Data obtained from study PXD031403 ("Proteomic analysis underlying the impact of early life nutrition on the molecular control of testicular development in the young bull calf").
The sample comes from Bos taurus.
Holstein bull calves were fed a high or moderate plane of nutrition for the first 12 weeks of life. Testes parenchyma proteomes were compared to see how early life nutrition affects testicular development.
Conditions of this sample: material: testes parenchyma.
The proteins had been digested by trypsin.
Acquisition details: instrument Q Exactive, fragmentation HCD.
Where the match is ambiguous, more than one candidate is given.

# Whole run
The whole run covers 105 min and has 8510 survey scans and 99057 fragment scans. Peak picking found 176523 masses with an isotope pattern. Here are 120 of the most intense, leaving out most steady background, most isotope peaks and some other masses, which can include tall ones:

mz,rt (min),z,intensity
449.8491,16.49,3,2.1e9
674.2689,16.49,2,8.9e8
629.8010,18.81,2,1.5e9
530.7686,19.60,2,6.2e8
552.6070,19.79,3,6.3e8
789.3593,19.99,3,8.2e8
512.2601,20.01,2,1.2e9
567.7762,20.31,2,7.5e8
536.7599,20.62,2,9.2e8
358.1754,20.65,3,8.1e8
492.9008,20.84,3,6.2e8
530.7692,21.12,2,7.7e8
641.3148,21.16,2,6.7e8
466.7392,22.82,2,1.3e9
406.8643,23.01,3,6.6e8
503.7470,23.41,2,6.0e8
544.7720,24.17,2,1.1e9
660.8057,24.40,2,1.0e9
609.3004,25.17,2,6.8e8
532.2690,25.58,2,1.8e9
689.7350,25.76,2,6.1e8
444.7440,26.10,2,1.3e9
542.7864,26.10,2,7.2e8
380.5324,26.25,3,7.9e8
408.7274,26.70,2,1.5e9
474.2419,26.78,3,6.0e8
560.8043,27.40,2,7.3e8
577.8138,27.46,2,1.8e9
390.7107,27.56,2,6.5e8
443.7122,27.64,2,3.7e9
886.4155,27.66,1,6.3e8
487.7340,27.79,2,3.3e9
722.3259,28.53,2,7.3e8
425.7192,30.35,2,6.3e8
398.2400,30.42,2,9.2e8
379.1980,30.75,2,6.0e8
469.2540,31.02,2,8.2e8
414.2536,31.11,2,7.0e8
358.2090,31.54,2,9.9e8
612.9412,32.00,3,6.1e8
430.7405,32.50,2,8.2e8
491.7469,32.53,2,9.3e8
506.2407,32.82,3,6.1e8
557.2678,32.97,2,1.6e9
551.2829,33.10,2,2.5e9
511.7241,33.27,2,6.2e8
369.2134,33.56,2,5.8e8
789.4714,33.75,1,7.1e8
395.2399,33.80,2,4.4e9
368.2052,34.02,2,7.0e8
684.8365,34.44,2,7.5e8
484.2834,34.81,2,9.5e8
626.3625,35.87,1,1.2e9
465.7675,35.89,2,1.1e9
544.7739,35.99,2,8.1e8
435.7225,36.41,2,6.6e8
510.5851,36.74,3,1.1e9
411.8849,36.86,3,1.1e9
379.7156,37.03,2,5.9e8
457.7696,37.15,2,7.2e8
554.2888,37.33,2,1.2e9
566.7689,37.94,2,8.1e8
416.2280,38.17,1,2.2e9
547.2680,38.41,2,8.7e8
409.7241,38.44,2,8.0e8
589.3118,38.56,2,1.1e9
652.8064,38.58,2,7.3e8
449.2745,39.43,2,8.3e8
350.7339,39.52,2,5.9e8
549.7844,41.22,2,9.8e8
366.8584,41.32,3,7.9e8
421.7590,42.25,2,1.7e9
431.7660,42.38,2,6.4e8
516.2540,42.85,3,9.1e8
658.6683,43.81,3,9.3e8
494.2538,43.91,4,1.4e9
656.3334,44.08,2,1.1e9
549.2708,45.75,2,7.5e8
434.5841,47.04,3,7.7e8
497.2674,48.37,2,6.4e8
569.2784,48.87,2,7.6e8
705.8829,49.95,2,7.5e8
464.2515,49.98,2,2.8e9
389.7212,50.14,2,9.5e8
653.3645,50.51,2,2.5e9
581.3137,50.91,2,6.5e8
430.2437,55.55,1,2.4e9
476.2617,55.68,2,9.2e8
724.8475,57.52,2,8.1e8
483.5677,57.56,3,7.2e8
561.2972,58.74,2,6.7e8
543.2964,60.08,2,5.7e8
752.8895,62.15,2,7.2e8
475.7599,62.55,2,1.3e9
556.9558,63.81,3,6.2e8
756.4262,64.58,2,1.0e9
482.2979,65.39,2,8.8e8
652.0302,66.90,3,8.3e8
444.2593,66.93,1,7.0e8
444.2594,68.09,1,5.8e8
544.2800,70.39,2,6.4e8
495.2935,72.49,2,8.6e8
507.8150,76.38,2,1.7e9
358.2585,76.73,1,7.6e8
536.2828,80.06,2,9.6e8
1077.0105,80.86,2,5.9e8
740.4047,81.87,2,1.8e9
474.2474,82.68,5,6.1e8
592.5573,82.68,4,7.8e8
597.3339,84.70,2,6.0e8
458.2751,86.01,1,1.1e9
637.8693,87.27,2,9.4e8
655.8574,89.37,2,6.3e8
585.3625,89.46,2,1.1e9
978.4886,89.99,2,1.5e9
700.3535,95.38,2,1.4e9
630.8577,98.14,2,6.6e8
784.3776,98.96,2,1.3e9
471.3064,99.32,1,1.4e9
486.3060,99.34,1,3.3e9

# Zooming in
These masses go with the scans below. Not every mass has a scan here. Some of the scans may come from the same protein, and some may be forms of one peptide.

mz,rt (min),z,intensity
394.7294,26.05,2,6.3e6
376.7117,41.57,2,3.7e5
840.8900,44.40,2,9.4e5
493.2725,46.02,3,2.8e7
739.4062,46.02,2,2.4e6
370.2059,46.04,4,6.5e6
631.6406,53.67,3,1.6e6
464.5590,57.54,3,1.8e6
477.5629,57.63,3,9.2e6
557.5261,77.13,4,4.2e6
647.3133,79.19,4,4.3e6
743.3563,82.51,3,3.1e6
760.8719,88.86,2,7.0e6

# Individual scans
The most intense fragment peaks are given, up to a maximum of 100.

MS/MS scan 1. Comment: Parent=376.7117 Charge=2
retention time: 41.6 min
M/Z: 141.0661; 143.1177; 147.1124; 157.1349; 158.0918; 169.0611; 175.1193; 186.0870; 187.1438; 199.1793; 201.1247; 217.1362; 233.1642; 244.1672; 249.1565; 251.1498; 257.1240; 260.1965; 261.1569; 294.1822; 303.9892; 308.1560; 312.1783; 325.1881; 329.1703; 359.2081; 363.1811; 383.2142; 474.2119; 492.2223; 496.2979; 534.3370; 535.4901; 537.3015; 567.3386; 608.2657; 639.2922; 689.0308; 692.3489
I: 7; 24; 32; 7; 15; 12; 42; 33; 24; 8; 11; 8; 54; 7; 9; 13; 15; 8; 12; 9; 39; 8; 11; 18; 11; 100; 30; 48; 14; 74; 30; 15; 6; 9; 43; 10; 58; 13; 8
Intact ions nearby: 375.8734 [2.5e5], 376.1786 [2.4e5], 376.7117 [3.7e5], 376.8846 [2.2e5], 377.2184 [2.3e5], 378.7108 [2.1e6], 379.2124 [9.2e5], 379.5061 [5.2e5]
Matches:
1) ANALAHR [0.98]
Source protein: Hemoglobin subunit beta (HBB, P02070) (or a close relative)
Peak assignments:
- 158.0918: a2
- 169.0611: b2-NH3
- 175.1193: y1
- 186.0870: b2
- 257.1240: b3
- 312.1783: y2
- 383.2142: y3
- 496.2979: y4
- 567.3386: y5

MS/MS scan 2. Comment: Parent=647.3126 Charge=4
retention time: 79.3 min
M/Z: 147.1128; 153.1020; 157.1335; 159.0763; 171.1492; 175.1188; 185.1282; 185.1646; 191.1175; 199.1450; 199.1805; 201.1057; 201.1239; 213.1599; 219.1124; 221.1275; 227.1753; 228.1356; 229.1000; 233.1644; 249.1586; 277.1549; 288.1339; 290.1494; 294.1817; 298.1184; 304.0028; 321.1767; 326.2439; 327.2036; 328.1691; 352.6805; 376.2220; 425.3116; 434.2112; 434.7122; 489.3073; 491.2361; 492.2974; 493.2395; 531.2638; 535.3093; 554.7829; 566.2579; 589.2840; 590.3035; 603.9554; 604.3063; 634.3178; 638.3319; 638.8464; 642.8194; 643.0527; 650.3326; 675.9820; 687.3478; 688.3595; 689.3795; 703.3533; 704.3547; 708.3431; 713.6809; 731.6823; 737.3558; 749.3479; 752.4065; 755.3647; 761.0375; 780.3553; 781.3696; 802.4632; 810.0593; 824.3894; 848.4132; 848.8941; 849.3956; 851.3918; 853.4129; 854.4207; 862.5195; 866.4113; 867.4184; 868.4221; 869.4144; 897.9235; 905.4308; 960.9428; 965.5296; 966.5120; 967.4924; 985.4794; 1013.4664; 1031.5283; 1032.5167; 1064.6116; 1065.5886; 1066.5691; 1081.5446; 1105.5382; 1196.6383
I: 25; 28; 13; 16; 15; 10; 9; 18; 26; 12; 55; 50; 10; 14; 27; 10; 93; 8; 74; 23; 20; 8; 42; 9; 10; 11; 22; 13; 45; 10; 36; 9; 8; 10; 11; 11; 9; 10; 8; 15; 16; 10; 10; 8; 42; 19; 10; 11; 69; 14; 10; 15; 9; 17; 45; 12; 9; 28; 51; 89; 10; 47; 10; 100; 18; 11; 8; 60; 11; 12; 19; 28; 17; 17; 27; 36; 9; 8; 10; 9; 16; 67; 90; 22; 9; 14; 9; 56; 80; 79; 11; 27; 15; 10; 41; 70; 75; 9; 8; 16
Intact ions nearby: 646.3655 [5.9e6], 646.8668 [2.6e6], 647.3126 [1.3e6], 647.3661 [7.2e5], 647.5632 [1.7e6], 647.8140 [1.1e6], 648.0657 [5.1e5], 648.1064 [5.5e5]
Matches:
1) GTFAALSELHC[Carbamidomethyl]DK[Carboxymethyl]LHVDPENFK [0.70]
Source protein: Hemoglobin subunit beta (HBB, P02070) (or a close relative), if the peptide is right
Peak assignments:
- 147.1128: y1
- 159.0763: b2
- 277.1549: y2-NH3
- 288.1339: b3-H2O
- 290.1494: internal-FAA
- 294.1817: y2
- 493.2395: y8^2+
- 566.2579: y13^3+
- 603.9554: y14^3+
- 634.3178: y5
- 642.8194: precursor-H2O^4+
- 643.0527: precursor-NH3^4+
- 675.9820: y16^3+
- 713.6809: y17^3+
- 737.3558: y18^3+
- 749.3479: y6
- 761.0375: y19^3+
- 780.3553: y12^2+
- 810.0593: y20^3+
- 848.4132: y7
- 848.8941: y13^2+
- 849.3956: y13^2+ isotope
- 905.4308: y14^2+
- 960.9428: y15-H2O^2+
- 985.4794: y8
- 1013.4664: y16^2+
- 1081.5446: y9-NH3
- 1105.5382: y18^2+

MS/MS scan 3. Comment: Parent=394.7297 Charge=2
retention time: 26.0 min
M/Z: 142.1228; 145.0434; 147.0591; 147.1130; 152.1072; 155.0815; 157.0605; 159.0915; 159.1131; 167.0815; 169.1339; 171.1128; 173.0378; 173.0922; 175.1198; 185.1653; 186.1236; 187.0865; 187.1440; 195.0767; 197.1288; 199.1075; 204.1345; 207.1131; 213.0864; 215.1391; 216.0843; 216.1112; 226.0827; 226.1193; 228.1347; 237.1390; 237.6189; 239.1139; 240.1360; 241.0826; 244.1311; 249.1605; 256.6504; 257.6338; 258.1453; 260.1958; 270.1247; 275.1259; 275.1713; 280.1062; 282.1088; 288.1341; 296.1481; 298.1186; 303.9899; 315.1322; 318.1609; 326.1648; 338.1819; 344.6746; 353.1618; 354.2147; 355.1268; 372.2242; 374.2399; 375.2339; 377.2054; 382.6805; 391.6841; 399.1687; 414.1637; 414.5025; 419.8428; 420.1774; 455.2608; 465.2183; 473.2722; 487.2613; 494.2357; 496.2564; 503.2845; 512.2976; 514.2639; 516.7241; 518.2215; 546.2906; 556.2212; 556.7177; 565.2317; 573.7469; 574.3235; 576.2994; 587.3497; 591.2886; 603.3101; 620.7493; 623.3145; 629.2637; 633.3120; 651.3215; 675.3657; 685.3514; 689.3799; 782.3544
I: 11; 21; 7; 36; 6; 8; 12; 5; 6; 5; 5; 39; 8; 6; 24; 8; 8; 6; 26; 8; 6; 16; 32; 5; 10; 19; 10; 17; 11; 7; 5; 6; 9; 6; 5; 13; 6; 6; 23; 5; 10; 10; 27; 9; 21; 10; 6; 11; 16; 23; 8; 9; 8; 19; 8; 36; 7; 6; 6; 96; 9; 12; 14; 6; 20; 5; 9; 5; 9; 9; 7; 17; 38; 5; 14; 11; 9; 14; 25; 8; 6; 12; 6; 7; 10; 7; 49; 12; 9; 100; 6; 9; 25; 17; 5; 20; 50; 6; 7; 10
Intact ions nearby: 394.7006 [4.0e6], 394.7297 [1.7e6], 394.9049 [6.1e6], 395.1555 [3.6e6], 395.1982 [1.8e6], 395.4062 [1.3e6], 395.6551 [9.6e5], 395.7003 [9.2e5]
Matches:
1) LTAENLK [0.95]
Source protein: Anoctamin (ANO10, F1MX70)
Peak assignments:
- 147.1130: y1
- 187.1440: a2
- 197.1288: b2-H2O
- 215.1391: b2
- 260.1958: y2
- 338.1819: y6^2+
- 374.2399: y3
- 503.2845: y4
- 574.3235: y5
- 675.3657: y6

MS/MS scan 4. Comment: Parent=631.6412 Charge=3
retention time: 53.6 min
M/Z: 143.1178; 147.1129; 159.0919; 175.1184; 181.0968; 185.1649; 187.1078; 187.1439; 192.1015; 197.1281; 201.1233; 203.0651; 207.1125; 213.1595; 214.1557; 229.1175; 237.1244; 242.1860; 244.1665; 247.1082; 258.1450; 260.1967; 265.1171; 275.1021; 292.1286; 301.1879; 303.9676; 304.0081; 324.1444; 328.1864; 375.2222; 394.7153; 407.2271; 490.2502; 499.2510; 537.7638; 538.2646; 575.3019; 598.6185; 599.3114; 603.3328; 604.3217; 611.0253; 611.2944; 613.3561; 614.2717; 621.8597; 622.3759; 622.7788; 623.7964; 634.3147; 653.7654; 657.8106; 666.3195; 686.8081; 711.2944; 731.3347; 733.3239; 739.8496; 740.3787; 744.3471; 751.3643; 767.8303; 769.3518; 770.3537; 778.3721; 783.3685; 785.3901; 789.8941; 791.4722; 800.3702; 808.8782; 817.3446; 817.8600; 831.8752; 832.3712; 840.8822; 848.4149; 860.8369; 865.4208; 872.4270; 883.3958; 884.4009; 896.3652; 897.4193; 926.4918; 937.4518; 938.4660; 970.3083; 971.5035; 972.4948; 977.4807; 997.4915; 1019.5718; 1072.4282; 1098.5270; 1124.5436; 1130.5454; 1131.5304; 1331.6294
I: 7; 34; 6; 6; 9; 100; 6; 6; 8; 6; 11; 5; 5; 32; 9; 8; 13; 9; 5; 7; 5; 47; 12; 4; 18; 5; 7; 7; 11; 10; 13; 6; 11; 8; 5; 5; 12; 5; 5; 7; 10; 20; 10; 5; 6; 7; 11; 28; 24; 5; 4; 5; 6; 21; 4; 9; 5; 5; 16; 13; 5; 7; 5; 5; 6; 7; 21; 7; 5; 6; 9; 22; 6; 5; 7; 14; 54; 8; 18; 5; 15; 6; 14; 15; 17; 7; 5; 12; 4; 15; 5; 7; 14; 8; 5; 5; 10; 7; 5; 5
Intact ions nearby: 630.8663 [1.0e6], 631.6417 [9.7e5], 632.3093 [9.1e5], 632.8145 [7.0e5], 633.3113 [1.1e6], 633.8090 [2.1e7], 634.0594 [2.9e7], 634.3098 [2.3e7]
Matches:
1) VLDSFSNGM[Oxidation]K[Carboxymethyl]HLDDLK [0.75]
Source protein: Hemoglobin subunit beta (HBB, P02070) (or a close relative), if the peptide is right
Peak assignments:
- 147.1129: y1
- 185.1649: a2
- 213.1595: b2
- 242.1860: y2-H2O
- 260.1967: y2
- 328.1864: b3
- 375.2222: y3
- 490.2502: y4
- 598.6185: y15^3+
- 603.3328: y5
- 634.3147: y11-CH4SO^2+
- 657.8106: y11-NH3^2+
- 666.3195: y11^2+
- 731.3347: y12-NH3^2+
- 739.8496: y12^2+
- 751.3643: y13-CH4SO^2+
- 783.3685: y13^2+
- 808.8782: y14-CH4SO^2+
- 831.8752: y14-H2O^2+
- 832.3712: y14-NH3^2+
- 840.8822: y14^2+
- 865.4208: y15-CH4SO^2+
- 897.4193: y15^2+
- 926.4918: y7
- 1130.5454: y9
- 1331.6294: y11

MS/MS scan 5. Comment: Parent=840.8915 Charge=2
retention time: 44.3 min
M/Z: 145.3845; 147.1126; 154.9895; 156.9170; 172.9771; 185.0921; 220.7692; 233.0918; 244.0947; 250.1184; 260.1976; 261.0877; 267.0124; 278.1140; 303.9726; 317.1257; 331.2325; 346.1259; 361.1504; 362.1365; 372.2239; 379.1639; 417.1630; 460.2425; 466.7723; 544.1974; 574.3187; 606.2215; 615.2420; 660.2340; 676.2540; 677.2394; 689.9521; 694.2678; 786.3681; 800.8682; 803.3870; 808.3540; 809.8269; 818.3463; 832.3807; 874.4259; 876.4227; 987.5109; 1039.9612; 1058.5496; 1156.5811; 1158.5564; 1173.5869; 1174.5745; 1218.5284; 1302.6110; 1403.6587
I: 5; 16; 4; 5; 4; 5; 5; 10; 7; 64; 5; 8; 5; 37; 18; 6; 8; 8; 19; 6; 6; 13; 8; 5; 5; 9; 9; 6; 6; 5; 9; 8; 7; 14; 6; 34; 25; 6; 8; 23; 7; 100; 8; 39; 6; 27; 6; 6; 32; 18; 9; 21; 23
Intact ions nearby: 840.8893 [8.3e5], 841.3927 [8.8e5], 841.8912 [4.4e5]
Matches:
1) NYTEDAIANDNEAIK [0.99]
Source protein: Proteasome subunit alpha type (PSMA8, E1BD83)
Peak assignments:
- 147.1126: y1
- 244.0947: internal-NE
- 250.1184: a2
- 260.1976: y2
- 261.0877: b2-NH3
- 278.1140: b2
- 331.2325: y3
- 346.1259: internal-TED
- 361.1504: b3-H2O
- 362.1365: b3-NH3
- 379.1639: b3
- 417.1630: internal-TEDA
- 574.3187: y5
- 676.2540: b6-H2O
- 677.2394: b6-NH3
- 694.2678: b6
- 786.3681: y7-NH3
- 803.3870: y7
- 832.3807: precursor-NH3^2+
- 874.4259: y8
- 987.5109: y9
- 1058.5496: y10
- 1173.5869: y11
- 1302.6110: y12
- 1403.6587: y13

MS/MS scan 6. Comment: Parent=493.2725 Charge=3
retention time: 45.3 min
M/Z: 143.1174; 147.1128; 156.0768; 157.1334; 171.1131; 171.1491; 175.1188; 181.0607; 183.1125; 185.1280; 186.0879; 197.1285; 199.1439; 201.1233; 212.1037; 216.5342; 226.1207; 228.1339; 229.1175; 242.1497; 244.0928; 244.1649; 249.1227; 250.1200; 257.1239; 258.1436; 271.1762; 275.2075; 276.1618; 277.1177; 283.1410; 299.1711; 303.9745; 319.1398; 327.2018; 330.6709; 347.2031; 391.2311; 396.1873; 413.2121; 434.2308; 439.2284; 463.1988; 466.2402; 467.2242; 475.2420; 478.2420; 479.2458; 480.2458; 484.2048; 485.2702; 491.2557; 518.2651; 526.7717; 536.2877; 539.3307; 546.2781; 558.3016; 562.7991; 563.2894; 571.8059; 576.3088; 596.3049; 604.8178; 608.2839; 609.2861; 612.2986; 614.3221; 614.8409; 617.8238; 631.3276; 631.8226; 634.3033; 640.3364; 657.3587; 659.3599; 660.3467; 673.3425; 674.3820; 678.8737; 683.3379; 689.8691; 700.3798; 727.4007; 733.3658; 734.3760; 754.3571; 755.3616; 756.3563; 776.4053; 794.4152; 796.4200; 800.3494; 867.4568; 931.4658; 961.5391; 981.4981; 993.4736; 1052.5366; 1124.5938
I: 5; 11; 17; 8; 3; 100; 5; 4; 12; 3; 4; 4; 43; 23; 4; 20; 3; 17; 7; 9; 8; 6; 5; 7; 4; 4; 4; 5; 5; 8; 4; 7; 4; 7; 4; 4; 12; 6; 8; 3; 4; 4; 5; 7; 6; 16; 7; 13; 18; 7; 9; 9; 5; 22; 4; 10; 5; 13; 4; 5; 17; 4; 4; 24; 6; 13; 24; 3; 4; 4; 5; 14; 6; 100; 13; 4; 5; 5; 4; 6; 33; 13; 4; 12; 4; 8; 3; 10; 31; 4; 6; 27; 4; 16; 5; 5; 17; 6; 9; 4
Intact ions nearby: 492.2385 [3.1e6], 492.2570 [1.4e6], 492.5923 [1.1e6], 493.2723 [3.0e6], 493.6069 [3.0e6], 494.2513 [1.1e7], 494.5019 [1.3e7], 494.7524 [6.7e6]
Matches:
1) VVAGVANALAHRYH [0.99]
Source protein: Hemoglobin subunit beta (HBB, P02070) (or a close relative)
Peak assignments:
- 143.1174: internal-VA-CO
- 156.0768: y1
- 157.1334: internal-AL-CO
- 171.1131: internal-VA
- 171.1491: a2
- 185.1280: internal-AL
- 186.0879: internal-AN
- 199.1439: b2
- 228.1339: internal-VAG
- 257.1239: internal-ANA
- 299.1711: internal-NAL
- 319.1398: y2
- 327.2018: b4
- 434.2308: y7^2+
- 475.2420: y3
- 491.2557: y8^2+
- 526.7717: y9^2+
- 576.3088: y10^2+
- 596.3049: y11-NH3^2+
- 604.8178: y11^2+
- 612.2986: y4
- 631.8226: y12-NH3^2+
- 640.3364: y12^2+
- 683.3379: y5
- 689.8691: y13^2+
- 796.4200: y6
- 867.4568: y7
- 981.4981: y8
- 1052.5366: y9

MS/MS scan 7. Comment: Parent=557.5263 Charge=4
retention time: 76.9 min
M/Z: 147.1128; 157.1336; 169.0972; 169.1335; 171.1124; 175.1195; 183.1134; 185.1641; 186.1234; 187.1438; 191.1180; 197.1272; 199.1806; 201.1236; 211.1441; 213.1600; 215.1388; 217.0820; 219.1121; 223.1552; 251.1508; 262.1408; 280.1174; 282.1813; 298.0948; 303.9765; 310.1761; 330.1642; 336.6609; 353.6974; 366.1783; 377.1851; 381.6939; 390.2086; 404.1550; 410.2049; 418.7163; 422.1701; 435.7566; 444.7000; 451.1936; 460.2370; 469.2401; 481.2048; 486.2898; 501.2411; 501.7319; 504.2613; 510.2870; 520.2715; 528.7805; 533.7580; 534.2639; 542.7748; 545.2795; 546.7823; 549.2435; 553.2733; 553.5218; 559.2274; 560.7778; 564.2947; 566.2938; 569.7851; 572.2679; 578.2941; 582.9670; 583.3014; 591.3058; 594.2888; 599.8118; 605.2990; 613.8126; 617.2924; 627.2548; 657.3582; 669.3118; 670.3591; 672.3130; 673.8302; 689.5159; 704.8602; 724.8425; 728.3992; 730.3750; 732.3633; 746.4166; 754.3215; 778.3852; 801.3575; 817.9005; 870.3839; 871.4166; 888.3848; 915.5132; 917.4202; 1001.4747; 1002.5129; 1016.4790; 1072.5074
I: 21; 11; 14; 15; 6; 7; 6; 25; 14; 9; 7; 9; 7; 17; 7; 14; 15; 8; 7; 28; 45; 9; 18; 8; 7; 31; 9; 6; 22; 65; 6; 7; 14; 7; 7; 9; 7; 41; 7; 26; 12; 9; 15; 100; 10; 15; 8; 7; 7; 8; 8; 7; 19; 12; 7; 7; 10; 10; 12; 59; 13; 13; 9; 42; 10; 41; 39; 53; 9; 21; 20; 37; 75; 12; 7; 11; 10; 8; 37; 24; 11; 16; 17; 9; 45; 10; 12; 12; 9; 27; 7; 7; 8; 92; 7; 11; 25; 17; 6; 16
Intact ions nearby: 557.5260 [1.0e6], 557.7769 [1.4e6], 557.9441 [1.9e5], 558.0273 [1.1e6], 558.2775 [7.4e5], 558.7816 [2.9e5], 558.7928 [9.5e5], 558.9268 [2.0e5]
Matches:
1) HLDDLK[Carbamidomethyl]GTFAALSELHC[Carbamidomethyl]DK [0.90]
Source protein: Hemoglobin subunit beta (HBB, P02070) (or a close relative)
Peak assignments:
- 147.1128: y1
- 183.1134: internal-LS-H2O
- 191.1180: internal-FA-CO
- 201.1236: internal-LS
- 217.0820: internal-SE
- 219.1121: internal-FA
- 223.1552: a2
- 251.1508: b2
- 262.1408: y2
- 280.1174: y4^2+
- 298.0948: internal-HC[Carbamidomethyl]
- 330.1642: internal-LSE
- 336.6609: y5^2+
- 366.1783: b3
- 377.1851: internal-GTFA
- 381.6939: b6-NH3^2+
- 390.2086: b6^2+
- 404.1550: y3-H2O
- 410.2049: b7-NH3^2+
- 418.7163: b7^2+
- 422.1701: y3
- 444.7000: y7^2+
- 460.2370: b8-H2O^2+
- 469.2401: b8^2+
- 481.2048: b4
- 501.2411: y8^2+
- 534.2639: b9-NH3^2+
- 542.7748: b9^2+
- 545.2795: y14^3+
- 553.2733: precursor-NH3^4+
- 553.5218: precursor-NH3^4+ isotope
- 559.2274: y4
- 566.2938: a5
- 569.7851: b10-NH3^2+
- 578.2941: b10^2+
- 582.9670: y15^3+
- 583.3014: y15^3+ isotope
- 594.2888: b5
- 605.2990: b11-NH3^2+
- 613.8126: b11^2+
- 670.3591: b12^2+
- 672.3130: y5
- 704.8602: b13-H2O^2+
- 724.8425: y13^2+
- 778.3852: b14^2+
- 801.3575: y6
- 870.3839: y7-H2O
- 888.3848: y7
- 1001.4747: y8
- 1072.5074: y9

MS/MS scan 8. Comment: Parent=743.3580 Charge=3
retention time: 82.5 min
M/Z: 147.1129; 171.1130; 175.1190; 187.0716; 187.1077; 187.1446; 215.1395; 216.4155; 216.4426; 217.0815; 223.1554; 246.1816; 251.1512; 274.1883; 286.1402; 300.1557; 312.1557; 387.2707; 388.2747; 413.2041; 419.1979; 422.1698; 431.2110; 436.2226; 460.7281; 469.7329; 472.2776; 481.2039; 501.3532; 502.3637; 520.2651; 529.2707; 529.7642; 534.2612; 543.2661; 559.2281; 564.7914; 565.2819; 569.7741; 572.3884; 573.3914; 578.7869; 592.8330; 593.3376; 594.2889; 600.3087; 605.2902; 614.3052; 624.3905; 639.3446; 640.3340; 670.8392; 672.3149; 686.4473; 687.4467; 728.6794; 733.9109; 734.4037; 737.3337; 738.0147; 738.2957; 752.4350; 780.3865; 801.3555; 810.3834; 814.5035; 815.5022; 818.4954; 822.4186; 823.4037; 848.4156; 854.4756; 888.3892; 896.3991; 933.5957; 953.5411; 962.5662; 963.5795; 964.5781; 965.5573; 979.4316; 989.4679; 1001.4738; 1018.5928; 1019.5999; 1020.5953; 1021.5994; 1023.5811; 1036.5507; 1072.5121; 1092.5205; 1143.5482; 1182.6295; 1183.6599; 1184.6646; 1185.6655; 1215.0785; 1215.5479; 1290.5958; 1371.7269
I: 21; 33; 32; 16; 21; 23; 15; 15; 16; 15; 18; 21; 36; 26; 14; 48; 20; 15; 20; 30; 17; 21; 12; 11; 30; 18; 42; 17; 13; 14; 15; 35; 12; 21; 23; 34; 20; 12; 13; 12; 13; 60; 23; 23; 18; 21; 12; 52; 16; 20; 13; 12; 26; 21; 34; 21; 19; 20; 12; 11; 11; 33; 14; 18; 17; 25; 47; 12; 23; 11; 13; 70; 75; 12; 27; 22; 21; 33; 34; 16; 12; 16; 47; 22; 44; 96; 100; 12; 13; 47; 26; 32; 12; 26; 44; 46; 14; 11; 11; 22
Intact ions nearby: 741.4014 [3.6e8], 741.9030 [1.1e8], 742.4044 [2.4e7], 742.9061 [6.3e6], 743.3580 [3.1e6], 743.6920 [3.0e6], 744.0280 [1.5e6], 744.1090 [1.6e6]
Against scan 7, the neutral mass is about 0.98 Da heavier. The peaks in common include scan 7's y1, y3, y4, y5, y6, y7, y8 and y9. Moved by the same mass, divided by the ion's charge: that scan's b8^2+ to 469.7329, b9^2+ to 543.2661, b10^2+ to 578.7869, b11^2+ to 614.3052, b12^2+ to 670.8392.
Matches:
1) HLDDLK[Carboxymethyl]GTFAALSELHC[Carbamidomethyl]DK [0.75]
Source protein: Hemoglobin subunit beta (HBB, P02070) (or a close relative), if the peptide is right
Peak assignments:
- 147.1129: y1
- 223.1554: a2
- 251.1512: b2
- 422.1698: y3
- 460.7281: b8-H2O^2+
- 469.7329: b8^2+
- 481.2039: b4
- 534.2612: b9-H2O^2+
- 543.2661: b9^2+
- 559.2281: y4
- 569.7741: b10-H2O^2+
- 578.7869: b10^2+
- 594.2889: b5
- 614.3052: b11^2+
- 670.8392: b12^2+
- 672.3149: y5
- 780.3865: b6
- 801.3555: y6
- 888.3892: y7
- 989.4679: y17^2+
- 1001.4738: y8
- 1072.5121: y9
- 1143.5482: y10

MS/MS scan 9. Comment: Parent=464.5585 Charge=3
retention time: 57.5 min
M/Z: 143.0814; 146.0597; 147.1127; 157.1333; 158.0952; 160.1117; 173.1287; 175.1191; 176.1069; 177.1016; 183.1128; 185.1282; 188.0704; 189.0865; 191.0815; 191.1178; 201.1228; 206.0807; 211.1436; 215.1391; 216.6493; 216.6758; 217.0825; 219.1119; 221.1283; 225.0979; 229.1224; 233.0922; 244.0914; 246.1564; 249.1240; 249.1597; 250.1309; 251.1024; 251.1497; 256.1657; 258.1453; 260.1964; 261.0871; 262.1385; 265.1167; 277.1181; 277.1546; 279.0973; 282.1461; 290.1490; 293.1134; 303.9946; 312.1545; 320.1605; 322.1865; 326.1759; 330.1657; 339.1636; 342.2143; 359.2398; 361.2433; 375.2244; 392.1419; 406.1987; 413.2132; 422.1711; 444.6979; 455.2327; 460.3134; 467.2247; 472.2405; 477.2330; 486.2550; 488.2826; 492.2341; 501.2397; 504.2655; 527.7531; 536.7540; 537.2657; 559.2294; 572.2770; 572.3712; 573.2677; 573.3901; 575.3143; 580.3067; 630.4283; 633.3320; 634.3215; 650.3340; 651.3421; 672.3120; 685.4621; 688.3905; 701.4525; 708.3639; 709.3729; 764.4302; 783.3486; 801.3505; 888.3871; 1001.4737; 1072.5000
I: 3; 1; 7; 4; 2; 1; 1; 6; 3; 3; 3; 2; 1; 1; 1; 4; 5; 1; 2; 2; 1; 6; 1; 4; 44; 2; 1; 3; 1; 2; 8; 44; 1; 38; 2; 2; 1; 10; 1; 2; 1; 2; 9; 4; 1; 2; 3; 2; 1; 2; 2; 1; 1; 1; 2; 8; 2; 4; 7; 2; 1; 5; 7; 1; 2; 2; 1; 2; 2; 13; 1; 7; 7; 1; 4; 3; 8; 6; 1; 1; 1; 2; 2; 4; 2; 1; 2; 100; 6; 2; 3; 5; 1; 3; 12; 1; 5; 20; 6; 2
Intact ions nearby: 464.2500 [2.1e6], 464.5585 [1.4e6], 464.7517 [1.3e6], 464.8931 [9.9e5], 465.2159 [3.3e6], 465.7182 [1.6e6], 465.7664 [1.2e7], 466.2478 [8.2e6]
Compared with scan 7, the neutral mass is about 835.42 Da lighter. Shared peaks include that scan's y4, y5, y6, y7, y7^2+, y8, y8^2+ and y9.
Matches:
1) TFAALSELHC[Carbamidomethyl]DK [0.99]
Source protein: Hemoglobin subunit beta (HBB, P02070) (or a close relative)
Peak assignments:
- 147.1127: y1
- 221.1283: a2
- 249.1240: b2
- 256.1657: internal-AAL
- 262.1385: y2
- 290.1490: internal-FAA
- 312.1545: internal-LSE-H2O
- 320.1605: b3
- 330.1657: internal-LSE
- 422.1711: y3
- 444.6979: y7^2+
- 467.2247: internal-SELH
- 492.2341: y8-H2O^2+
- 501.2397: y8^2+
- 527.7531: y9-H2O^2+
- 536.7540: y9^2+
- 559.2294: y4
- 572.2770: y10^2+
- 672.3120: y5
- 783.3486: y6-H2O
- 801.3505: y6
- 888.3871: y7
- 1001.4737: y8
- 1072.5000: y9

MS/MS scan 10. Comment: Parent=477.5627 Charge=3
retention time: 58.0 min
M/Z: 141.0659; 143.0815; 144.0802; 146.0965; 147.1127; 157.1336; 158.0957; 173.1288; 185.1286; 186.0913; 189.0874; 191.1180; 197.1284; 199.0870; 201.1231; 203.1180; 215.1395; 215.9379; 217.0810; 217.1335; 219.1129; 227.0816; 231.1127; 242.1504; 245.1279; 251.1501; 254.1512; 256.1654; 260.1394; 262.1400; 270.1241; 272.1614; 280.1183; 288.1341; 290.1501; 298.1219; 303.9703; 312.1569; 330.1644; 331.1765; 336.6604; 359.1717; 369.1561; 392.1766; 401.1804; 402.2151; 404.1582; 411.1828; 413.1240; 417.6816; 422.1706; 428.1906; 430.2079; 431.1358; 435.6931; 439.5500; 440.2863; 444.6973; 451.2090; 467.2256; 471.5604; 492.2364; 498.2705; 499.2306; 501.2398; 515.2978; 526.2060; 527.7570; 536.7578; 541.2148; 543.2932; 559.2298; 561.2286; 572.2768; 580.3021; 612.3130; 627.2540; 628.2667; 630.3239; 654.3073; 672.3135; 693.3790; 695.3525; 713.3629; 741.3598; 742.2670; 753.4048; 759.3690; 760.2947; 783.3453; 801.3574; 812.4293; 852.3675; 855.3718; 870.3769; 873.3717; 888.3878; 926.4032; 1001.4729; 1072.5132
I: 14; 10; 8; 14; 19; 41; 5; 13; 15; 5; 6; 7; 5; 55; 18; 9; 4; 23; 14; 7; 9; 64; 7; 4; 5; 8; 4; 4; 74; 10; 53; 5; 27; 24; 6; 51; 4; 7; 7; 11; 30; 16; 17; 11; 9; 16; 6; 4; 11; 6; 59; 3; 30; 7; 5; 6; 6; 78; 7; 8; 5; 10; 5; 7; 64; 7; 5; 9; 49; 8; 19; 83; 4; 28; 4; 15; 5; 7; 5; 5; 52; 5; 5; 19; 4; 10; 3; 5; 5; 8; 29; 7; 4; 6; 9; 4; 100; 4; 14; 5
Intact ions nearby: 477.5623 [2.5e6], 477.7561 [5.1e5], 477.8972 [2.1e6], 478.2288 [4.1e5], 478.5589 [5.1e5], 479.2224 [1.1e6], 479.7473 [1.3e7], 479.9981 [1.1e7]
Against scan 9, this peptide measures about 39.01 Da heavier. Recurring here: that scan's y6, y7, y7^2+, y8, y8^2+, y9, y9^2+ and y10^2+. Moved by the same mass: that scan's b2 to 288.1341 (b3 here), b3 to 359.1717 (b4 here).
Matches:
1) GT[Dehydrated]FAALSELHC[Carbamidomethyl]DK [0.85]
Source protein: Hemoglobin subunit beta (HBB, P02070) (or a close relative)
Peak assignments:
- 141.0659: b2
- 143.0815: internal-AA
- 147.1127: y1
- 157.1336: internal-AL-CO
- 173.1288: internal-LS-CO
- 185.1286: internal-AL
- 189.0874: internal-SE-CO
- 191.1180: internal-FA-CO
- 201.1231: internal-LS
- 203.1180: internal-T[Dehydrated]F-CO
- 217.0810: internal-SE
- 219.1129: internal-FA
- 231.1127: internal-T[Dehydrated]F
- 251.1501: internal-LH
- 254.1512: internal-ALS-H2O
- 256.1654: internal-AAL
- 260.1394: a3
- 262.1400: y2
- 270.1241: b3-H2O
- 272.1614: internal-ALS
- 280.1183: y4^2+
- 288.1341: b3
- 290.1501: internal-FAA
- 312.1569: internal-LSE-H2O
- 330.1644: internal-LSE
- 331.1765: a4
- 336.6604: y5^2+
- 359.1717: b4
- 392.1766: y6-H2O^2+
- 401.1804: y6^2+
- 402.2151: a5
- 404.1582: y3-H2O
- 411.1828: internal-LHC[Carbamidomethyl]
- 413.1240: internal-HC[Carbamidomethyl]D
- 422.1706: y3
- 430.2079: b5
- 435.6931: y7-H2O^2+
- 444.6973: y7^2+
- 467.2256: internal-SELH
- 471.5604: precursor-H2O^3+
- 492.2364: y8-H2O^2+
- 501.2398: y8^2+
- 515.2978: a6
- 526.2060: internal-LHC[Carbamidomethyl]D
- 527.7570: y9-H2O^2+
- 536.7578: y9^2+
- 541.2148: y4-H2O
- 543.2932: b6
- 559.2298: y4
- 572.2768: y10^2+
- 612.3130: b7-H2O
- 630.3239: b7
- 654.3073: y5-H2O
- 672.3135: y5
- 741.3598: b8-H2O
- 759.3690: b8
- 783.3453: y6-H2O
- 801.3574: y6
- 870.3769: y7-H2O
- 888.3878: y7
- 1001.4729: y8
- 1072.5132: y9

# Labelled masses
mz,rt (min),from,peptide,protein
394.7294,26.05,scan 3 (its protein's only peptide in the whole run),LTAENLK,ANO10 (rests on one peptide)
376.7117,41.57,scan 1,ANALAHR,HBB (or a close relative)
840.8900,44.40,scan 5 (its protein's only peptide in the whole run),NYTEDAIANDNEAIK,PSMA8 (rests on one peptide)
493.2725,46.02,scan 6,VVAGVANALAHRYH,HBB (or a close relative)
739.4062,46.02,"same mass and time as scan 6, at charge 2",VVAGVANALAHRYH,HBB (or a close relative)
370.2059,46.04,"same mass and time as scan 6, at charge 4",VVAGVANALAHRYH,HBB (or a close relative)
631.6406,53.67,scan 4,VLDSFSNGM[Oxidation]K[Carboxymethyl]HLDDLK (uncertain),"HBB (or a close relative), if the peptide is right"
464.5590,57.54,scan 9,TFAALSELHC[Carbamidomethyl]DK,HBB (or a close relative)
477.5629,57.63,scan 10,GT[Dehydrated]FAALSELHC[Carbamidomethyl]DK,HBB (or a close relative)
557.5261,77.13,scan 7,HLDDLK[Carbamidomethyl]GTFAALSELHC[Carbamidomethyl]DK,HBB (or a close relative)
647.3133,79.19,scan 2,GTFAALSELHC[Carbamidomethyl]DK[Carboxymethyl]LHVDPENFK (uncertain),"HBB (or a close relative), if the peptide is right"
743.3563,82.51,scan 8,HLDDLK[Carboxymethyl]GTFAALSELHC[Carbamidomethyl]DK (uncertain),"HBB (or a close relative), if the peptide is right"
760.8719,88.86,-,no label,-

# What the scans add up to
- Scans 1, 6, 7, 9 and 10: 5 peptides of Hemoglobin subunit beta (HBB, P02070). These scans cover residues 76-94 and 132-145 of its 145 residues. 1 of the peptides could also come from a close relative. Scans 2, 4 and 8 may belong here too.